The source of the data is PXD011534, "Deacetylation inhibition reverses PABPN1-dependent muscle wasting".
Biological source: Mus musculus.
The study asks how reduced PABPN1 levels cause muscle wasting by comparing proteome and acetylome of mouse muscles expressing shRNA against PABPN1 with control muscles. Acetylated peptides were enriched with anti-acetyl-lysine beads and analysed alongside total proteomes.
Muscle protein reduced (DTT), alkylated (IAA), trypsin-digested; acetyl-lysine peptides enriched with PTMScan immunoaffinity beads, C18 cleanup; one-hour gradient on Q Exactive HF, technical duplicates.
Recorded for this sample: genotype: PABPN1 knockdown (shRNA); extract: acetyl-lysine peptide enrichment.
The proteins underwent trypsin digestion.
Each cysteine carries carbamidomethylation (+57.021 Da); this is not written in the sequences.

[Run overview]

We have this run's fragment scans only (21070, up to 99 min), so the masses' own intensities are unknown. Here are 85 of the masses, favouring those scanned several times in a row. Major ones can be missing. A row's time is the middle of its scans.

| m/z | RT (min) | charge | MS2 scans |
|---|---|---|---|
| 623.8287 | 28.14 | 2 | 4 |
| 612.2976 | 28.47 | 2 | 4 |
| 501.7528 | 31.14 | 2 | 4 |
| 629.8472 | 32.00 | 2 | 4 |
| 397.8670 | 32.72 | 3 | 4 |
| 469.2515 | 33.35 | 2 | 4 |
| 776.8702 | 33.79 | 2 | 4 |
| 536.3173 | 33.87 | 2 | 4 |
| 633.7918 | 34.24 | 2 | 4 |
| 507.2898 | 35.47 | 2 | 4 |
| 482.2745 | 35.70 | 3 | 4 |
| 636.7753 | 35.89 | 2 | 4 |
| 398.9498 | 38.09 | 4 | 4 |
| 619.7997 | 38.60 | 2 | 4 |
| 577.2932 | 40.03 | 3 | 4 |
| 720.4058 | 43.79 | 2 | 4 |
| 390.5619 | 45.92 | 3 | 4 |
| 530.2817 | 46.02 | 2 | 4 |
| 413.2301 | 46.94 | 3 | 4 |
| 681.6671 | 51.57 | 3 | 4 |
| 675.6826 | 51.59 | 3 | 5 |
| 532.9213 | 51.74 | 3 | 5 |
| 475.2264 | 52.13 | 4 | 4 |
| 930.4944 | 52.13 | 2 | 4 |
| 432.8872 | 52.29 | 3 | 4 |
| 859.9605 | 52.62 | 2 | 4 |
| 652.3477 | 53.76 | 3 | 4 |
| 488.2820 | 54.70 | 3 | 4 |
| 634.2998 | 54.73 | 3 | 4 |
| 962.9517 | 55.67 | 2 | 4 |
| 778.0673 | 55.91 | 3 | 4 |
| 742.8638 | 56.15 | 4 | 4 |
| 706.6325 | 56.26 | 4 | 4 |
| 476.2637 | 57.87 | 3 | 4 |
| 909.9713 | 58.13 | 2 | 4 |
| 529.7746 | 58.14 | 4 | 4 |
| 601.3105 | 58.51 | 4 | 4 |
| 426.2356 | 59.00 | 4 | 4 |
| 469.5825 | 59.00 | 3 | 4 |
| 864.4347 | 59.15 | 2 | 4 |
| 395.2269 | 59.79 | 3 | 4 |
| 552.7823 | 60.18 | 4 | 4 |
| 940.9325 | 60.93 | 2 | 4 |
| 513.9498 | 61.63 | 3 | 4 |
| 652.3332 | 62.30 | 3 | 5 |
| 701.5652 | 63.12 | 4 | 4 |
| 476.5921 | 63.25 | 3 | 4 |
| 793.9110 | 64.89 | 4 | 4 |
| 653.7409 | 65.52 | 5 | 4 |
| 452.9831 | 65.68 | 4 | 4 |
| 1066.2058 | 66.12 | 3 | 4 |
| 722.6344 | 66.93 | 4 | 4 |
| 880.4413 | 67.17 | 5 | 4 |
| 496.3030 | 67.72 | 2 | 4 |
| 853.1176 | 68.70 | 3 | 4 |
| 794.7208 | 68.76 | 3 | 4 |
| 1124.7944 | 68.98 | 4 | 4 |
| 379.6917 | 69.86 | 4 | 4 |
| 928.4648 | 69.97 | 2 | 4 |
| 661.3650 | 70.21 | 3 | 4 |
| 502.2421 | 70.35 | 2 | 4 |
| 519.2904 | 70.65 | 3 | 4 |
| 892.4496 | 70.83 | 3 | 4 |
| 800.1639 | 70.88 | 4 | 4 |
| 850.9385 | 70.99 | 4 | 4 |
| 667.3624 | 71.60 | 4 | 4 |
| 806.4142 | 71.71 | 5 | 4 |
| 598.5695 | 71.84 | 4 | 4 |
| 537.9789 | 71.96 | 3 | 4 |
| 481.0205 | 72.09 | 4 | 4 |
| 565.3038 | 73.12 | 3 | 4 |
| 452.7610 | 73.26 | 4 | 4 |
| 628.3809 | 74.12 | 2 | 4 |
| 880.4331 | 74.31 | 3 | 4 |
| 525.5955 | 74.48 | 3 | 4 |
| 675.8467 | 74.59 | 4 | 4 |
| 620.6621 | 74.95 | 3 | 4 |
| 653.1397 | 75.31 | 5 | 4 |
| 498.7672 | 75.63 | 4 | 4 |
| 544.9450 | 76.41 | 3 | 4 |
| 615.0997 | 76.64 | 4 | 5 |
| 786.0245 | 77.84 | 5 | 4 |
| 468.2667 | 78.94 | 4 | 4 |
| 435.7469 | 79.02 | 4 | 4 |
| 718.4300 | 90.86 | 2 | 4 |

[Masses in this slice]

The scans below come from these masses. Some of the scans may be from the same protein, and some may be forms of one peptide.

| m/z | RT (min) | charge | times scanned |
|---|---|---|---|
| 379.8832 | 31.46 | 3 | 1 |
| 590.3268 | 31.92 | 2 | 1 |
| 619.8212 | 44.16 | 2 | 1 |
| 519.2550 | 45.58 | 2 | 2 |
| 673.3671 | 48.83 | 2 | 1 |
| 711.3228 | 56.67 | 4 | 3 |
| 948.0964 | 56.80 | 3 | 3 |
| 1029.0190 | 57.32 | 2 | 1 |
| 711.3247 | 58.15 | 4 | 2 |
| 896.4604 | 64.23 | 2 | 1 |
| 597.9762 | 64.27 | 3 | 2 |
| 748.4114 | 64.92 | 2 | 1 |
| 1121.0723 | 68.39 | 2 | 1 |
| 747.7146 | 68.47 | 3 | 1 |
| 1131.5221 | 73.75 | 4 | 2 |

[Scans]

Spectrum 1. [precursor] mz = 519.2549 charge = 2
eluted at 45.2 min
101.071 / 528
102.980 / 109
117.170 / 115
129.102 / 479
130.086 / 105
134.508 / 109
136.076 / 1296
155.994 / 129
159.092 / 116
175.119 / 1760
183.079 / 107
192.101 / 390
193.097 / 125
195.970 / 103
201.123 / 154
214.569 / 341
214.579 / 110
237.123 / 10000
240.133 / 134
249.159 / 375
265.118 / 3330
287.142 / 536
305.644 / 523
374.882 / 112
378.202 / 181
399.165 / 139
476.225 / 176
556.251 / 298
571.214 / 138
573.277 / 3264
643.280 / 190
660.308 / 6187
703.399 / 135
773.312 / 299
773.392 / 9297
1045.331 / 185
Matches:
  TYISPWDR (99%)
Interpreted peaks: 237.12 a2, 773.39 y6, 660.31 y5, 265.12 b2, 573.28 y4, 175.12 y1, 136.08 imm. Y, 287.14 y4^2, 556.25 y4-NH3, 643.28 y5-NH3, 378.20 b3, 476.23 y3, 201.12 internal-IS, 399.17 internal-PWD, 159.09 imm. W

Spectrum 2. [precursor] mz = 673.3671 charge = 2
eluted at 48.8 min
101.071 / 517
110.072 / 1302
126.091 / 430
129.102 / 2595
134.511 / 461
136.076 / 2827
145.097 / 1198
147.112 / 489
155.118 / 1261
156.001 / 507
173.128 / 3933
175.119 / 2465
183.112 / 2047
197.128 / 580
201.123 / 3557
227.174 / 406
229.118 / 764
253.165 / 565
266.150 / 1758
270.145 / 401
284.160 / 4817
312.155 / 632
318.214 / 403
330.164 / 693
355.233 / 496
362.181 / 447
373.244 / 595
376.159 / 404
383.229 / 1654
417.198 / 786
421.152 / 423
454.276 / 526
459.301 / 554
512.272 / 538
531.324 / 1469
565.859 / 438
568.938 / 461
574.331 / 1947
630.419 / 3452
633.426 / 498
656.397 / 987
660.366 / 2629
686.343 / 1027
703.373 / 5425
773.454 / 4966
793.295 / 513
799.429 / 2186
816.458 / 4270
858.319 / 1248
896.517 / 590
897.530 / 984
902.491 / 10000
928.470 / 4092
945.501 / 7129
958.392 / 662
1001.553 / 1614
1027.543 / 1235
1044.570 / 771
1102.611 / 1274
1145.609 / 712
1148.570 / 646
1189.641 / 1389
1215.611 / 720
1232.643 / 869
Matches:
  ISTVELEDLK(carb)R (90%)
Interpreted peaks: 945.50 y7, 703.37 y5, 284.16 b3-H2O, 816.46 y6, 928.47 y7-NH3, 173.13 a2, 201.12 b2, 175.12 y1, 799.43 y6-NH3, 183.11 b2-H2O, 574.33 y4, 383.23 b4-H2O, 1027.54 y8-NH3, 686.34 y5-NH3, 1232.64 y10, 417.20 internal-STVE, 1044.57 y8, 229.12 internal-VE, 1215.61 y10-NH3, 1145.61 y9, 330.16 internal-TVE, 312.16 internal-TVE-H2O, 459.30 y3, 512.27 b5-H2O

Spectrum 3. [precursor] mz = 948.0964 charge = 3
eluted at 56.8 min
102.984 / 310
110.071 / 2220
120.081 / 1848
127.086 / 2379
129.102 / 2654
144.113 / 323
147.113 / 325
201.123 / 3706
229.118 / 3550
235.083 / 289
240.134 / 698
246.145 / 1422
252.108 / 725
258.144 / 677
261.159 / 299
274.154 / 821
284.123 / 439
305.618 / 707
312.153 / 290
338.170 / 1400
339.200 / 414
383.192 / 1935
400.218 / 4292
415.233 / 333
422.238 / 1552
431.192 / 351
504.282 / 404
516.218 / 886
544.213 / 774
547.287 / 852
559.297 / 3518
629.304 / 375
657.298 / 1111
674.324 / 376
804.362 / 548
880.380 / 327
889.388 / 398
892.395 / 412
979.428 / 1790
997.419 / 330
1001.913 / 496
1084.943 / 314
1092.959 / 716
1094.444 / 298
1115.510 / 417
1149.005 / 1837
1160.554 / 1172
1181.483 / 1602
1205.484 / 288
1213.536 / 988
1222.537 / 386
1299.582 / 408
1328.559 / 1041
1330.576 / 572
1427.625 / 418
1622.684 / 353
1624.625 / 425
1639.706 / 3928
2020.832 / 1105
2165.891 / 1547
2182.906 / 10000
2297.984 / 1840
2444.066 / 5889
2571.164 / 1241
Matches:
  VEK(ac)FIYENHPDVFSDSSMDHFQK with an M+1 precursor (50%)
  VEK(ac)FIYEN(deam)HPDVFSDSSMDHFQK (50%)
The 1 Da shift has two readings: isotope or deamidation.
Interpreted peaks for the first candidate: 2182.91 y18, 1639.71 y14, 201.12 a2, 229.12 b2, 559.30 y4, 129.10 y1-H2O, 110.07 imm. H, 120.08 imm. F, 979.43 y8, 1181.48 y10, 422.24 y3, 2165.89 y18-NH3, 657.30 y5-NH3, 1328.56 y11, 544.21 internal-YENH, 252.11 internal-NH, 258.14 y2-NH3, 1001.91 y17-NH3^2, 1427.63 y12, 892.40 y7, 674.32 y5, 1622.68 y14-NH3, 147.11 y1, 261.16 internal-FI, 1094.44 y9, 312.15 internal-PDV

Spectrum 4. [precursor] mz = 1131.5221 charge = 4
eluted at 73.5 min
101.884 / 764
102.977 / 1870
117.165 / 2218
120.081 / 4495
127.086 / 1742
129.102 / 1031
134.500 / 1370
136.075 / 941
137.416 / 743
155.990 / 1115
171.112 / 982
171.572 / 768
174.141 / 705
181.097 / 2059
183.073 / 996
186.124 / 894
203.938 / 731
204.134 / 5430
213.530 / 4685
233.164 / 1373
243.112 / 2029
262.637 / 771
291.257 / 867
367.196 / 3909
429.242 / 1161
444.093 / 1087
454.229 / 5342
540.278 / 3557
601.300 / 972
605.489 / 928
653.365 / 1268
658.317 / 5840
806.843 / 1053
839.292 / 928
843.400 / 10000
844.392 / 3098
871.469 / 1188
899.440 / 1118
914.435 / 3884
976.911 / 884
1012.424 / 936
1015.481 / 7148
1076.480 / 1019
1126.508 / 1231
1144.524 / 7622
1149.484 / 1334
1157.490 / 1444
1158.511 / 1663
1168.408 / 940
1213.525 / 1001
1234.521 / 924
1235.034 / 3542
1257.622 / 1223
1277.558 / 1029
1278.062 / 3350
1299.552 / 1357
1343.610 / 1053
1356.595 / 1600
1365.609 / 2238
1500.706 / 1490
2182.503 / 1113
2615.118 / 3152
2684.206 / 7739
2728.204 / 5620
Matches:
  FIYENHPDVFSDSSMDHFQK(ac)FLPTVGGQLETAGQGFSYGK (80%)
  (ac)-FIYENHPDVFSDSSMDHFQKFLPTVGGQLETAGQGFSYGK (5%)
Same sequence; the site is what is uncertain.
Interpreted peaks for the first candidate: 843.40 y8, 1144.52 y11, 1015.48 y10, 658.32 y6, 204.13 y2, 454.23 y4, 120.08 imm. F, 367.20 y3, 914.44 y9, 540.28 internal-PTVGGQ, 233.16 a2, 1126.51 y11-H2O, 1257.62 y12, 129.10 y1-H2O, 601.30 y5, 136.08 imm. Y, 186.12 y2-H2O

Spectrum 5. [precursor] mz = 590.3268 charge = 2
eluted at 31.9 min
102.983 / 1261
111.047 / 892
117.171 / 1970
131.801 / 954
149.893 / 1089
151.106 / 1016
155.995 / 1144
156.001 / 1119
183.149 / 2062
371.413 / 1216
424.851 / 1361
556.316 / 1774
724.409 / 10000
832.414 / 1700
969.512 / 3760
Matches:
  PLSGTPAPNK(ac)R (90%)
Interpreted peaks: 724.41 y6, 969.51 y9, 183.15 a2, 556.32 y4

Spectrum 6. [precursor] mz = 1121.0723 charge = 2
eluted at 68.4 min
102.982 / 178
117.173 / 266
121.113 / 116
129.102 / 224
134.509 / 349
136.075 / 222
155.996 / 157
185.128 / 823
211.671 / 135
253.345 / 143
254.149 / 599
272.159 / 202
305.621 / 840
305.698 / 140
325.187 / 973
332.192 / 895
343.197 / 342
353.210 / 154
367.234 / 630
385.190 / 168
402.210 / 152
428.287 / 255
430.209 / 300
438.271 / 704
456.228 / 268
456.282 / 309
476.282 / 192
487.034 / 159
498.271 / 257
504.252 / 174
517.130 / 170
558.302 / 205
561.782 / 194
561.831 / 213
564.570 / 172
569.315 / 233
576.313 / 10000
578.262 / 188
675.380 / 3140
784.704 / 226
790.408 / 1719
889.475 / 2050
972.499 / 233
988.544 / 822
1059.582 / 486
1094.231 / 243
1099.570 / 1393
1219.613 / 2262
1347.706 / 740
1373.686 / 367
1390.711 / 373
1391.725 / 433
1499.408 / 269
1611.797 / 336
Matches:
  ALASLMTYK(ac)CAVVDVPFGGAK with an M+1 precursor (98%)
Interpreted peaks: 576.31 y6, 675.38 y7, 1219.61 y12, 889.48 y9, 790.41 y8, 325.19 b4-H2O, 332.19 y4, 185.13 b2, 988.54 y10, 438.27 b5-H2O, 254.15 internal-LAS-H2O, 1059.58 y11, 343.20 b4, 456.28 b5, 430.21 internal-CAVV, 428.29 a5, 569.32 b6-H2O, 129.10 y1-H2O, 136.08 imm. Y, 272.16 internal-LAS

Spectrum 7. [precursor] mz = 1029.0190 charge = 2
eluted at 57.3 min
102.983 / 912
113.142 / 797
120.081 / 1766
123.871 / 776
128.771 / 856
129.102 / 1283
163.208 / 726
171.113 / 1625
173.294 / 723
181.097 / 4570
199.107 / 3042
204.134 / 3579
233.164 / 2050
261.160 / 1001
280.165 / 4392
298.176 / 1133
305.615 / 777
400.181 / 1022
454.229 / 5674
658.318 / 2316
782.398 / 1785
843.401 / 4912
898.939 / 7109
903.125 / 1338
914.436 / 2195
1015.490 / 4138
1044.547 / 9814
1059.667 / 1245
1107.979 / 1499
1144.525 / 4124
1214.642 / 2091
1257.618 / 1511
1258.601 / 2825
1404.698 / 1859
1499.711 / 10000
Matches:
  FLPTVGGQLETAGQGFSYGK (99%)
Interpreted peaks: 1499.71 y15, 898.94 y18^2, 454.23 y4, 843.40 y8, 181.10 internal-PT-H2O, 280.17 internal-PTV-H2O, 1015.49 y10, 1144.53 y11, 204.13 y2, 199.11 internal-PT, 658.32 y6, 914.44 y9, 1214.64 b12, 233.16 a2, 120.08 imm. F, 171.11 internal-PT-CO, 1257.62 y12, 129.10 y1-H2O, 298.18 internal-PTV, 261.16 b2

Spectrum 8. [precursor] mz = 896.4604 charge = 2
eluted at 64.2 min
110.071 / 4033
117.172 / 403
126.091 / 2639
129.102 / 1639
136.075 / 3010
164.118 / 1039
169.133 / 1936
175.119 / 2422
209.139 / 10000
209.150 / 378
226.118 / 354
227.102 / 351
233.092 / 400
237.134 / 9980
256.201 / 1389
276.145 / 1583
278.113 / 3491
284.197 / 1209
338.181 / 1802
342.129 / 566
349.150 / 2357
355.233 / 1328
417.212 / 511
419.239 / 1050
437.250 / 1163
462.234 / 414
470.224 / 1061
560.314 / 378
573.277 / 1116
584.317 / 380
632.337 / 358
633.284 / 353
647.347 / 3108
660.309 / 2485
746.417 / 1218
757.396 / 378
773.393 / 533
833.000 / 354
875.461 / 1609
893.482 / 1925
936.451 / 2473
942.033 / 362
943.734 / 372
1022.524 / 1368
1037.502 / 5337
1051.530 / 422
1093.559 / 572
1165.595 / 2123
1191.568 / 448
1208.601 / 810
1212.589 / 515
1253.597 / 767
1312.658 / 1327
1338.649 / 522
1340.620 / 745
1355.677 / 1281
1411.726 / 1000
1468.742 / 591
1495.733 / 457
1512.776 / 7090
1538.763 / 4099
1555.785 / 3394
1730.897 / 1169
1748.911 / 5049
Relative to scan 1, this peptide measures about 754.41 Da heavier. Shared peaks include that scan's y1, y4, y5 and y6.
Matches:
  HVTVFK(carb)TYISPWDR (90%)
Interpreted peaks: 209.14 a2, 237.13 b2, 1037.50 y8, 1538.76 y12-NH3, 110.07 imm. H, 1555.79 y12, 136.08 imm. Y, 660.31 y5, 936.45 y7, 175.12 y1, 338.18 b3, 1355.68 y10, 437.25 b4, 573.28 y4, 419.24 b4-H2O, 1208.60 y9, 773.39 y6, 1338.65 y10-NH3, 1191.57 y9-NH3, 584.32 b5

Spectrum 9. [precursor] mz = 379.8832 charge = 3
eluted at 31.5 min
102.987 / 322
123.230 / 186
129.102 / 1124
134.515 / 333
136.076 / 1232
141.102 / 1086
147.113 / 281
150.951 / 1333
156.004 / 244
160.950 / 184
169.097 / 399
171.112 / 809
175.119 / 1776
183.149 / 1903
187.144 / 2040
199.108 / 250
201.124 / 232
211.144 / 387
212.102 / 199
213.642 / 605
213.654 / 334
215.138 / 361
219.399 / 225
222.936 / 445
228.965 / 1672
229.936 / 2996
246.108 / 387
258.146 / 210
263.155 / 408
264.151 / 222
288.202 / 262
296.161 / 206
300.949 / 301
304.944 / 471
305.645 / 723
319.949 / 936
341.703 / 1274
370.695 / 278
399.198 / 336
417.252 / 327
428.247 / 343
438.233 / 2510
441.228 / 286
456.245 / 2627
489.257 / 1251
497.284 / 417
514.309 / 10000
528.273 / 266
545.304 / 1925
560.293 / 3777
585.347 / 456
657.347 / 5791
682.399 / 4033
Matches:
  PLSGTPAPNKR (99%)
Interpreted peaks: 514.31 y4, 682.40 y6, 456.25 b5, 438.23 b5-H2O, 183.15 a2, 175.12 y1, 341.70 y6^2, 141.10 internal-PA-CO, 171.11 internal-TP-CO, 585.35 y5, 497.28 y4-NH3, 169.10 internal-PA, 211.14 b2, 246.11 internal-SGT, 428.25 a5, 417.25 y3, 199.11 internal-TP, 201.12 internal-LS, 258.15 internal-LSG, 212.10 internal-PN

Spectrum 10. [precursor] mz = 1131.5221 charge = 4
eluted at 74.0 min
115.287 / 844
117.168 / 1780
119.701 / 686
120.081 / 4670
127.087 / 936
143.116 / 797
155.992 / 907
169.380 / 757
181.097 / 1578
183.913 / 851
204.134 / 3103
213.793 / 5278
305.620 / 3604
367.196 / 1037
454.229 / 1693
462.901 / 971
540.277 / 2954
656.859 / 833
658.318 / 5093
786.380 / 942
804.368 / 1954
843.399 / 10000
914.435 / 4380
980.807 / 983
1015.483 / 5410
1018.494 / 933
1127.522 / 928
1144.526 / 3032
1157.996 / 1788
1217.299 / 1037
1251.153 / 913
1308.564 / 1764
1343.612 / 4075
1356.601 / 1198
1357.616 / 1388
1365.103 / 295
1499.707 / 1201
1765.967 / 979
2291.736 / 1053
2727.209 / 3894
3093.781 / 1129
Compared with scan 7, the neutral mass is about 2466.04 Da heavier. Shared peaks include that scan's y2, y4, y6, y8, y9, y10, y11 and y15. Shifted by that mass: that scan's b2 to 2727.21 (b22 here).
Matches:
  FIYENHPDVFSDSSMDHFQK(ac)FLPTVGGQLETAGQGFSYGK (90%)
Interpreted peaks: 843.40 y8, 1015.48 y10, 658.32 y6, 120.08 imm. F, 914.44 y9, 2727.21 b22, 204.13 y2, 1144.53 y11, 540.28 internal-PTVGGQ, 804.37 b6, 454.23 y4, 1499.71 y15, 367.20 y3, 786.38 y7, 143.12 imm. K(ac)

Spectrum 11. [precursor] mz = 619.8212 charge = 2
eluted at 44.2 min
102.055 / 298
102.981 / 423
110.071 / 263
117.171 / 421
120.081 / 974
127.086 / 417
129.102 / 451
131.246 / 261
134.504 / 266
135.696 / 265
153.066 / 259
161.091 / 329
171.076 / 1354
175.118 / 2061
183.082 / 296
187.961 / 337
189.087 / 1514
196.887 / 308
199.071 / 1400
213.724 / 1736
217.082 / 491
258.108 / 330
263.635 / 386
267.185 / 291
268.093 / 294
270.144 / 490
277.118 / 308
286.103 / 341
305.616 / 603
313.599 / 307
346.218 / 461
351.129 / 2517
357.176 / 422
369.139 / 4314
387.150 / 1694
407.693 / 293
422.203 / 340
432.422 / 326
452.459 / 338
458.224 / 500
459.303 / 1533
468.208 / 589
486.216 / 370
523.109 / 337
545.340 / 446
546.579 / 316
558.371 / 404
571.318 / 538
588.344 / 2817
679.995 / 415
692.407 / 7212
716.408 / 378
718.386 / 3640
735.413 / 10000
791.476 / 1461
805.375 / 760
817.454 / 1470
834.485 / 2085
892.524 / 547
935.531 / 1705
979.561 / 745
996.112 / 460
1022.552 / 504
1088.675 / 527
Matches: no reliable match

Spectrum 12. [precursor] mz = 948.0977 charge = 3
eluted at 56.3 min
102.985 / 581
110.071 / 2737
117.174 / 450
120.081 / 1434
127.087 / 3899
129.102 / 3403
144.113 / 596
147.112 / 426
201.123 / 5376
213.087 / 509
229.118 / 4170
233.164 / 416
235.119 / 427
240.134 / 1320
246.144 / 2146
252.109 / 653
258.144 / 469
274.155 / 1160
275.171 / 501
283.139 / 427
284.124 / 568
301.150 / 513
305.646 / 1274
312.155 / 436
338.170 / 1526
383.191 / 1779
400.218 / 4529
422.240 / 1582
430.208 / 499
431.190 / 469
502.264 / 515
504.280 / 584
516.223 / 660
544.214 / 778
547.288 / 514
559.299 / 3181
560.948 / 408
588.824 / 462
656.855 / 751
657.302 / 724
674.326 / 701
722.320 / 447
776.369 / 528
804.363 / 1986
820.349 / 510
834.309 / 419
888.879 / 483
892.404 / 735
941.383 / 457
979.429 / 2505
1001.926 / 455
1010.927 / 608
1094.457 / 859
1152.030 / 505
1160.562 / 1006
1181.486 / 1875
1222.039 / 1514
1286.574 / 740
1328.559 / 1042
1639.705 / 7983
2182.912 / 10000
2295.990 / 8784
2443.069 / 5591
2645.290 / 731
Matches:
  VEK(ac)FIYENHPDVFSDSSMDHFQK with an M+1 precursor (99%)
Interpreted peaks: 2182.91 y18, 2295.99 y19, 1639.71 y14, 2443.07 y20, 201.12 a2, 229.12 b2, 129.10 y1-H2O, 559.30 y4, 110.07 imm. H, 979.43 y8, 1181.49 y10, 422.24 y3, 1222.04 y20^2, 120.08 imm. F, 1328.56 y11, 1094.46 y9, 544.21 internal-YENH, 892.40 y7, 657.30 y5-NH3, 674.33 y5, 252.11 internal-NH, 820.35 y14^2, 213.09 internal-PD, 275.17 y2, 888.88 y15^2, 258.14 y2-NH3, 1001.93 y17-NH3^2, 312.16 internal-PDV, 235.12 internal-HP, 147.11 y1

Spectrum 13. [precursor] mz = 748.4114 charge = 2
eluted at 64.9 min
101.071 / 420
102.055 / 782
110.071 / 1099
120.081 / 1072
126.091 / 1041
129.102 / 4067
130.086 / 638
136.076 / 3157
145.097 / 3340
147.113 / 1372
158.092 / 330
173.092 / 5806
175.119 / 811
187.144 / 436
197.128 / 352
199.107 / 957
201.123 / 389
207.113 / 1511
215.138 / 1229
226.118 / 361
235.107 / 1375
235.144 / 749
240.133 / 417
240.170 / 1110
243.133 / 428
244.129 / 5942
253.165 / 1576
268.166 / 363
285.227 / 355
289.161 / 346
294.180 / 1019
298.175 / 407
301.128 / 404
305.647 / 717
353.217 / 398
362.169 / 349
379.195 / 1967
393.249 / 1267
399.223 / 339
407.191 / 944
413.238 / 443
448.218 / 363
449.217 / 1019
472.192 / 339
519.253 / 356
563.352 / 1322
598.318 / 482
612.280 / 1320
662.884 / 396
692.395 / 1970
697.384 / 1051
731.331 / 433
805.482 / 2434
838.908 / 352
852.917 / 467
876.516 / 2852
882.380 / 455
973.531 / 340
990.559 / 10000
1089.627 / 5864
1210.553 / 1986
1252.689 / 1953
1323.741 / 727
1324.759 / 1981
Matches:
  TAAYVNAIEK(ac)VFK (99%)
Interpreted peaks: 990.56 y8, 244.13 b3, 1089.63 y9, 173.09 b2, 129.10 y1-H2O, 145.10 a2, 136.08 imm. Y, 876.52 y7, 805.48 y6, 692.40 y5, 379.20 a4, 1252.69 y10, 207.11 internal-AY-CO, 235.11 internal-AY, 147.11 y1, 563.35 y4, 393.25 y3, 215.14 internal-IE-CO, 120.08 imm. F, 126.09 imm. K(ac)-NH3, 294.18 y2, 407.19 b4, 102.06 imm. E, 130.09 y1-NH3, 413.24 internal-IEK(ac), 243.13 internal-IE, 448.22 internal-AYVN, 226.12 b3-H2O, 973.53 y8-NH3, 399.22 internal-EK(ac)V

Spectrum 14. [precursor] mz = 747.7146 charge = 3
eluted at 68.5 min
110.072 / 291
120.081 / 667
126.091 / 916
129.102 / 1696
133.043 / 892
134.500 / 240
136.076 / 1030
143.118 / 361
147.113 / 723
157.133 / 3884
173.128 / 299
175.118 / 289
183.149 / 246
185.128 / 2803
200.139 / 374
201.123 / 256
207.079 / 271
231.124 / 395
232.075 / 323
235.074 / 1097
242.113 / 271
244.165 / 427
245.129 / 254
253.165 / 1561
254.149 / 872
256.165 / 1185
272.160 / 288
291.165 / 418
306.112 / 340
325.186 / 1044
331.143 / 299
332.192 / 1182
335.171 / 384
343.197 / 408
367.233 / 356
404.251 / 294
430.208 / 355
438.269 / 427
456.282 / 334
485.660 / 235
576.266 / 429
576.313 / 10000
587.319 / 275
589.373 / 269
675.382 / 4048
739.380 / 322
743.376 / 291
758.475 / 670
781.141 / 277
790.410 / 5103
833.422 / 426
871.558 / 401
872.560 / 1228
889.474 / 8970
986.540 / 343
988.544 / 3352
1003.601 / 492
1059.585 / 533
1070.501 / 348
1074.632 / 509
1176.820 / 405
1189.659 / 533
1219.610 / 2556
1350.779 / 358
Matches:
  ALASLMTYK(ac)CAVVDVPFGGAK with an M+1 precursor (99%)
Interpreted peaks: 576.31 y6, 889.47 y9, 790.41 y8, 675.38 y7, 157.13 a2, 988.54 y10, 185.13 b2, 1219.61 y12, 129.10 y1-H2O, 256.17 b3, 332.19 y4, 325.19 b4-H2O, 136.08 imm. Y, 126.09 imm. K(ac)-NH3, 133.04 imm. C(cam), 254.15 internal-LAS-H2O, 147.11 y1, 120.08 imm. F, 1059.59 y11, 438.27 b5-H2O, 833.42 b8-H2O, 343.20 b4, 200.14 y2-H2O, 143.12 imm. K(ac), 430.21 internal-CAVV, 456.28 b5, 232.08 internal-CA, 331.14 internal-K(ac)C, 272.16 internal-LAS, 587.32 b6, 201.12 y2-NH3, 245.13 internal-PF

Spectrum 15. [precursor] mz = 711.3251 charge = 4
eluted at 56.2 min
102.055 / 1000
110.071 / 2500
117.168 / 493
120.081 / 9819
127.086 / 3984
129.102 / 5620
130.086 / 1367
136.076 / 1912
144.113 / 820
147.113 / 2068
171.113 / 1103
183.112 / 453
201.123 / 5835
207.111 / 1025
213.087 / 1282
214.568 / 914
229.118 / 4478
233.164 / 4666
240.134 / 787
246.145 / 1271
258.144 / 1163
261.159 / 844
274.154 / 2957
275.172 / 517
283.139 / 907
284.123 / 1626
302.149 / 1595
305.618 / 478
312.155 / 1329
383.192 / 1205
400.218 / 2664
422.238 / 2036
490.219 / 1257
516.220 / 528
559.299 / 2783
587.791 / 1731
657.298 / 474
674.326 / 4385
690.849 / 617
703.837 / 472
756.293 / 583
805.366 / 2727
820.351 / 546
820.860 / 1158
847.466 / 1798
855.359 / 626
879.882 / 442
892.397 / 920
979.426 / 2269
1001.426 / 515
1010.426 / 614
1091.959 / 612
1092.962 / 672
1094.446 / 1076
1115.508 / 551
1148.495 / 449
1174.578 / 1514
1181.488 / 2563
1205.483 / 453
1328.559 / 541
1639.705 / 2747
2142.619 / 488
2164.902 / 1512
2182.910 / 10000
Matches:
  VEK(ac)FIYENHPDVFSDSSMDHFQK with an M+1 precursor (99%)
Interpreted peaks: 2182.91 y18, 120.08 imm. F, 201.12 a2, 129.10 y1-H2O, 233.16 internal-FI-CO, 229.12 b2, 674.33 y5, 559.30 y4, 1639.71 y14, 805.37 y6, 1181.49 y10, 110.07 imm. H, 979.43 y8, 147.11 y1, 422.24 y3, 136.08 imm. Y, 2164.90 y18-H2O, 130.09 y1-NH3, 312.16 internal-PDV, 213.09 internal-PD, 490.22 y8^2, 258.14 y2-NH3, 1094.45 y9, 102.06 imm. E, 892.40 y7, 261.16 internal-FI, 1010.43 y17^2, 1091.96 y18^2, 820.35 y14^2, 1328.56 y11, 275.17 y2, 1001.43 y17-H2O^2, 657.30 y5-NH3, 1148.50 y19^2, 879.88 y15-H2O^2

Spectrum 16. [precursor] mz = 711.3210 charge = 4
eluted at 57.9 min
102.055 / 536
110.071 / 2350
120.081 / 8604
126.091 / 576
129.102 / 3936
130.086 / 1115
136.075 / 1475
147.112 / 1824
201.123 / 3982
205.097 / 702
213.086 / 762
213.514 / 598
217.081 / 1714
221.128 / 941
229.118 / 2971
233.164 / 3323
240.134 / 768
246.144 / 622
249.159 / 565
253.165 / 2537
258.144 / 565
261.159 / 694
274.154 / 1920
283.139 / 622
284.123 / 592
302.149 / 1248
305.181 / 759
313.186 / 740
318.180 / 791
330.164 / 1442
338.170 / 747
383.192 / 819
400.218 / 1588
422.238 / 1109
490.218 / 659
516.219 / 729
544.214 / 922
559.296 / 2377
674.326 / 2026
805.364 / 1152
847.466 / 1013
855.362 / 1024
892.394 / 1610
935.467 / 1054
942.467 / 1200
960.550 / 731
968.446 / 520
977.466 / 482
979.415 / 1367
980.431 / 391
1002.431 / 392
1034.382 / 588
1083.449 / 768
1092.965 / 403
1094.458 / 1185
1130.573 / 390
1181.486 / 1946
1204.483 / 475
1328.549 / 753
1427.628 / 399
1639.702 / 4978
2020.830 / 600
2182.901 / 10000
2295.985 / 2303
Matches:
  VEK(ac)FIYEN(deam)HPDVFSDSSMDHFQK (70%)
  VEK(ac)FIYENHPDVFSDSSMDHFQK with an M+1 precursor (20%)
The 1 Da shift has two readings: isotope or deamidation.
Interpreted peaks for the first candidate: 120.08 imm. F, 1639.70 y14, 201.12 a2, 129.10 y1-H2O, 233.16 internal-FI-CO, 229.12 b2, 559.30 y4, 110.07 imm. H, 674.33 y5, 1181.49 y10, 147.11 y1, 892.39 y7, 136.08 imm. Y, 1094.46 y9, 805.36 y6, 130.09 y1-NH3, 422.24 y3, 318.18 internal-K(ac)F, 1083.45 y18-H2O^2, 213.09 internal-PD, 1328.55 y11, 261.16 internal-FI, 490.22 y8^2, 2020.83 y17, 126.09 imm. K(ac)-NH3, 258.14 y2-NH3, 102.06 imm. E, 1427.63 y12

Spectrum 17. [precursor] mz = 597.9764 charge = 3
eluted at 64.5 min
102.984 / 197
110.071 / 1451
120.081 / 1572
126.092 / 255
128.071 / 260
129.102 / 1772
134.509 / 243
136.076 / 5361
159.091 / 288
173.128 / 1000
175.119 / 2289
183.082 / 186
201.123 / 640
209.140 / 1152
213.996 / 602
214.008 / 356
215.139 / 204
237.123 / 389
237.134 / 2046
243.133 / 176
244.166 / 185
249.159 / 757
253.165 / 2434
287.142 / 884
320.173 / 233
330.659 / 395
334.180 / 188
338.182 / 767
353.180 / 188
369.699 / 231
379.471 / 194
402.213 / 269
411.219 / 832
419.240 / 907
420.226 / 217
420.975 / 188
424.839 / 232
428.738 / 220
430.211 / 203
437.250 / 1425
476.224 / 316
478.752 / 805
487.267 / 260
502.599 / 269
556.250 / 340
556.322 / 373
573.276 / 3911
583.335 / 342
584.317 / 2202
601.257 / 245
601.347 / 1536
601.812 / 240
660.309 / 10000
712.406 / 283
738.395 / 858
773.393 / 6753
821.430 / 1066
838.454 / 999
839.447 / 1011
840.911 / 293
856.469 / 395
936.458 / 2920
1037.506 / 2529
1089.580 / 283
Matches:
  HVTVFK(ac)TYISPWDR with an M+1 precursor (99%)
Interpreted peaks: 660.31 y5, 773.39 y6, 136.08 imm. Y, 573.28 y4, 936.46 y7, 1037.51 y8, 175.12 y1, 584.32 b5, 237.13 b2, 120.08 imm. F, 110.07 imm. H, 437.25 b4, 209.14 a2, 173.13 internal-VT-CO, 419.24 b4-H2O, 287.14 y4^2, 338.18 b3, 201.12 internal-VT, 330.66 y5^2, 556.32 a5, 556.25 y4-NH3, 476.22 y3, 159.09 imm. W, 126.09 imm. K(ac)-NH3, 320.17 b3-H2O

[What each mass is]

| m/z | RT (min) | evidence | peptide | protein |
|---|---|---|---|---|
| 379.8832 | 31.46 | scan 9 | PLSGTPAPNKR | Myoz1 |
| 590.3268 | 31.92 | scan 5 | PLSGTPAPNK(ac)R | Myoz1 |
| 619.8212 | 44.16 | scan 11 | unassigned | - |
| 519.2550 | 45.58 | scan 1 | TYISPWDR | Myoz1 |
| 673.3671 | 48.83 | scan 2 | ISTVELEDLK(carb)R | Aspn |
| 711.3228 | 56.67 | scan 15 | VEK(ac)FIYENHPDVFSDSSMDHFQK with an M+1 precursor | Myoz1 |
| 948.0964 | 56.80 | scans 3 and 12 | VEK(ac)FIYENHPDVFSDSSMDHFQK with an M+1 precursor | Myoz1 |
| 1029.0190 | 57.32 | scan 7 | FLPTVGGQLETAGQGFSYGK | Myoz1 |
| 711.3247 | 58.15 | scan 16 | VEK(ac)FIYEN(deam)HPDVFSDSSMDHFQK (uncertain) | Myoz1 |
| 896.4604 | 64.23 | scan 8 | HVTVFK(carb)TYISPWDR | Myoz1 |
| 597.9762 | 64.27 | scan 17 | HVTVFK(ac)TYISPWDR with an M+1 precursor | Myoz1 |
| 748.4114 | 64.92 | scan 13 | TAAYVNAIEK(ac)VFK | Glud1 |
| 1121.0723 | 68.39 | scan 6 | ALASLMTYK(ac)CAVVDVPFGGAK with an M+1 precursor | Glud1 |
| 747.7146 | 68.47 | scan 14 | ALASLMTYK(ac)CAVVDVPFGGAK with an M+1 precursor | Glud1 |
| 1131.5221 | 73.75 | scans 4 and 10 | FIYENHPDVFSDSSMDHFQK(ac)FLPTVGGQLETAGQGFSYGK | Myoz1 |

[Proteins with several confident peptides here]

- Scans 1, 3, 4, 5, 7, 8, 9, 10, 12, 15, 16 and 17: 6 peptides of Myozenin-1 (Myoz1, Q9JK37). These scans cover residues 2-12, 67-109 and 174-187 of its 296 residues.
- Scans 6, 13 and 14: 2 peptides of Glutamate dehydrogenase 1, mitochondrial (Glud1, P26443). These scans cover residues 163-183 and 536-548 of its 558 residues.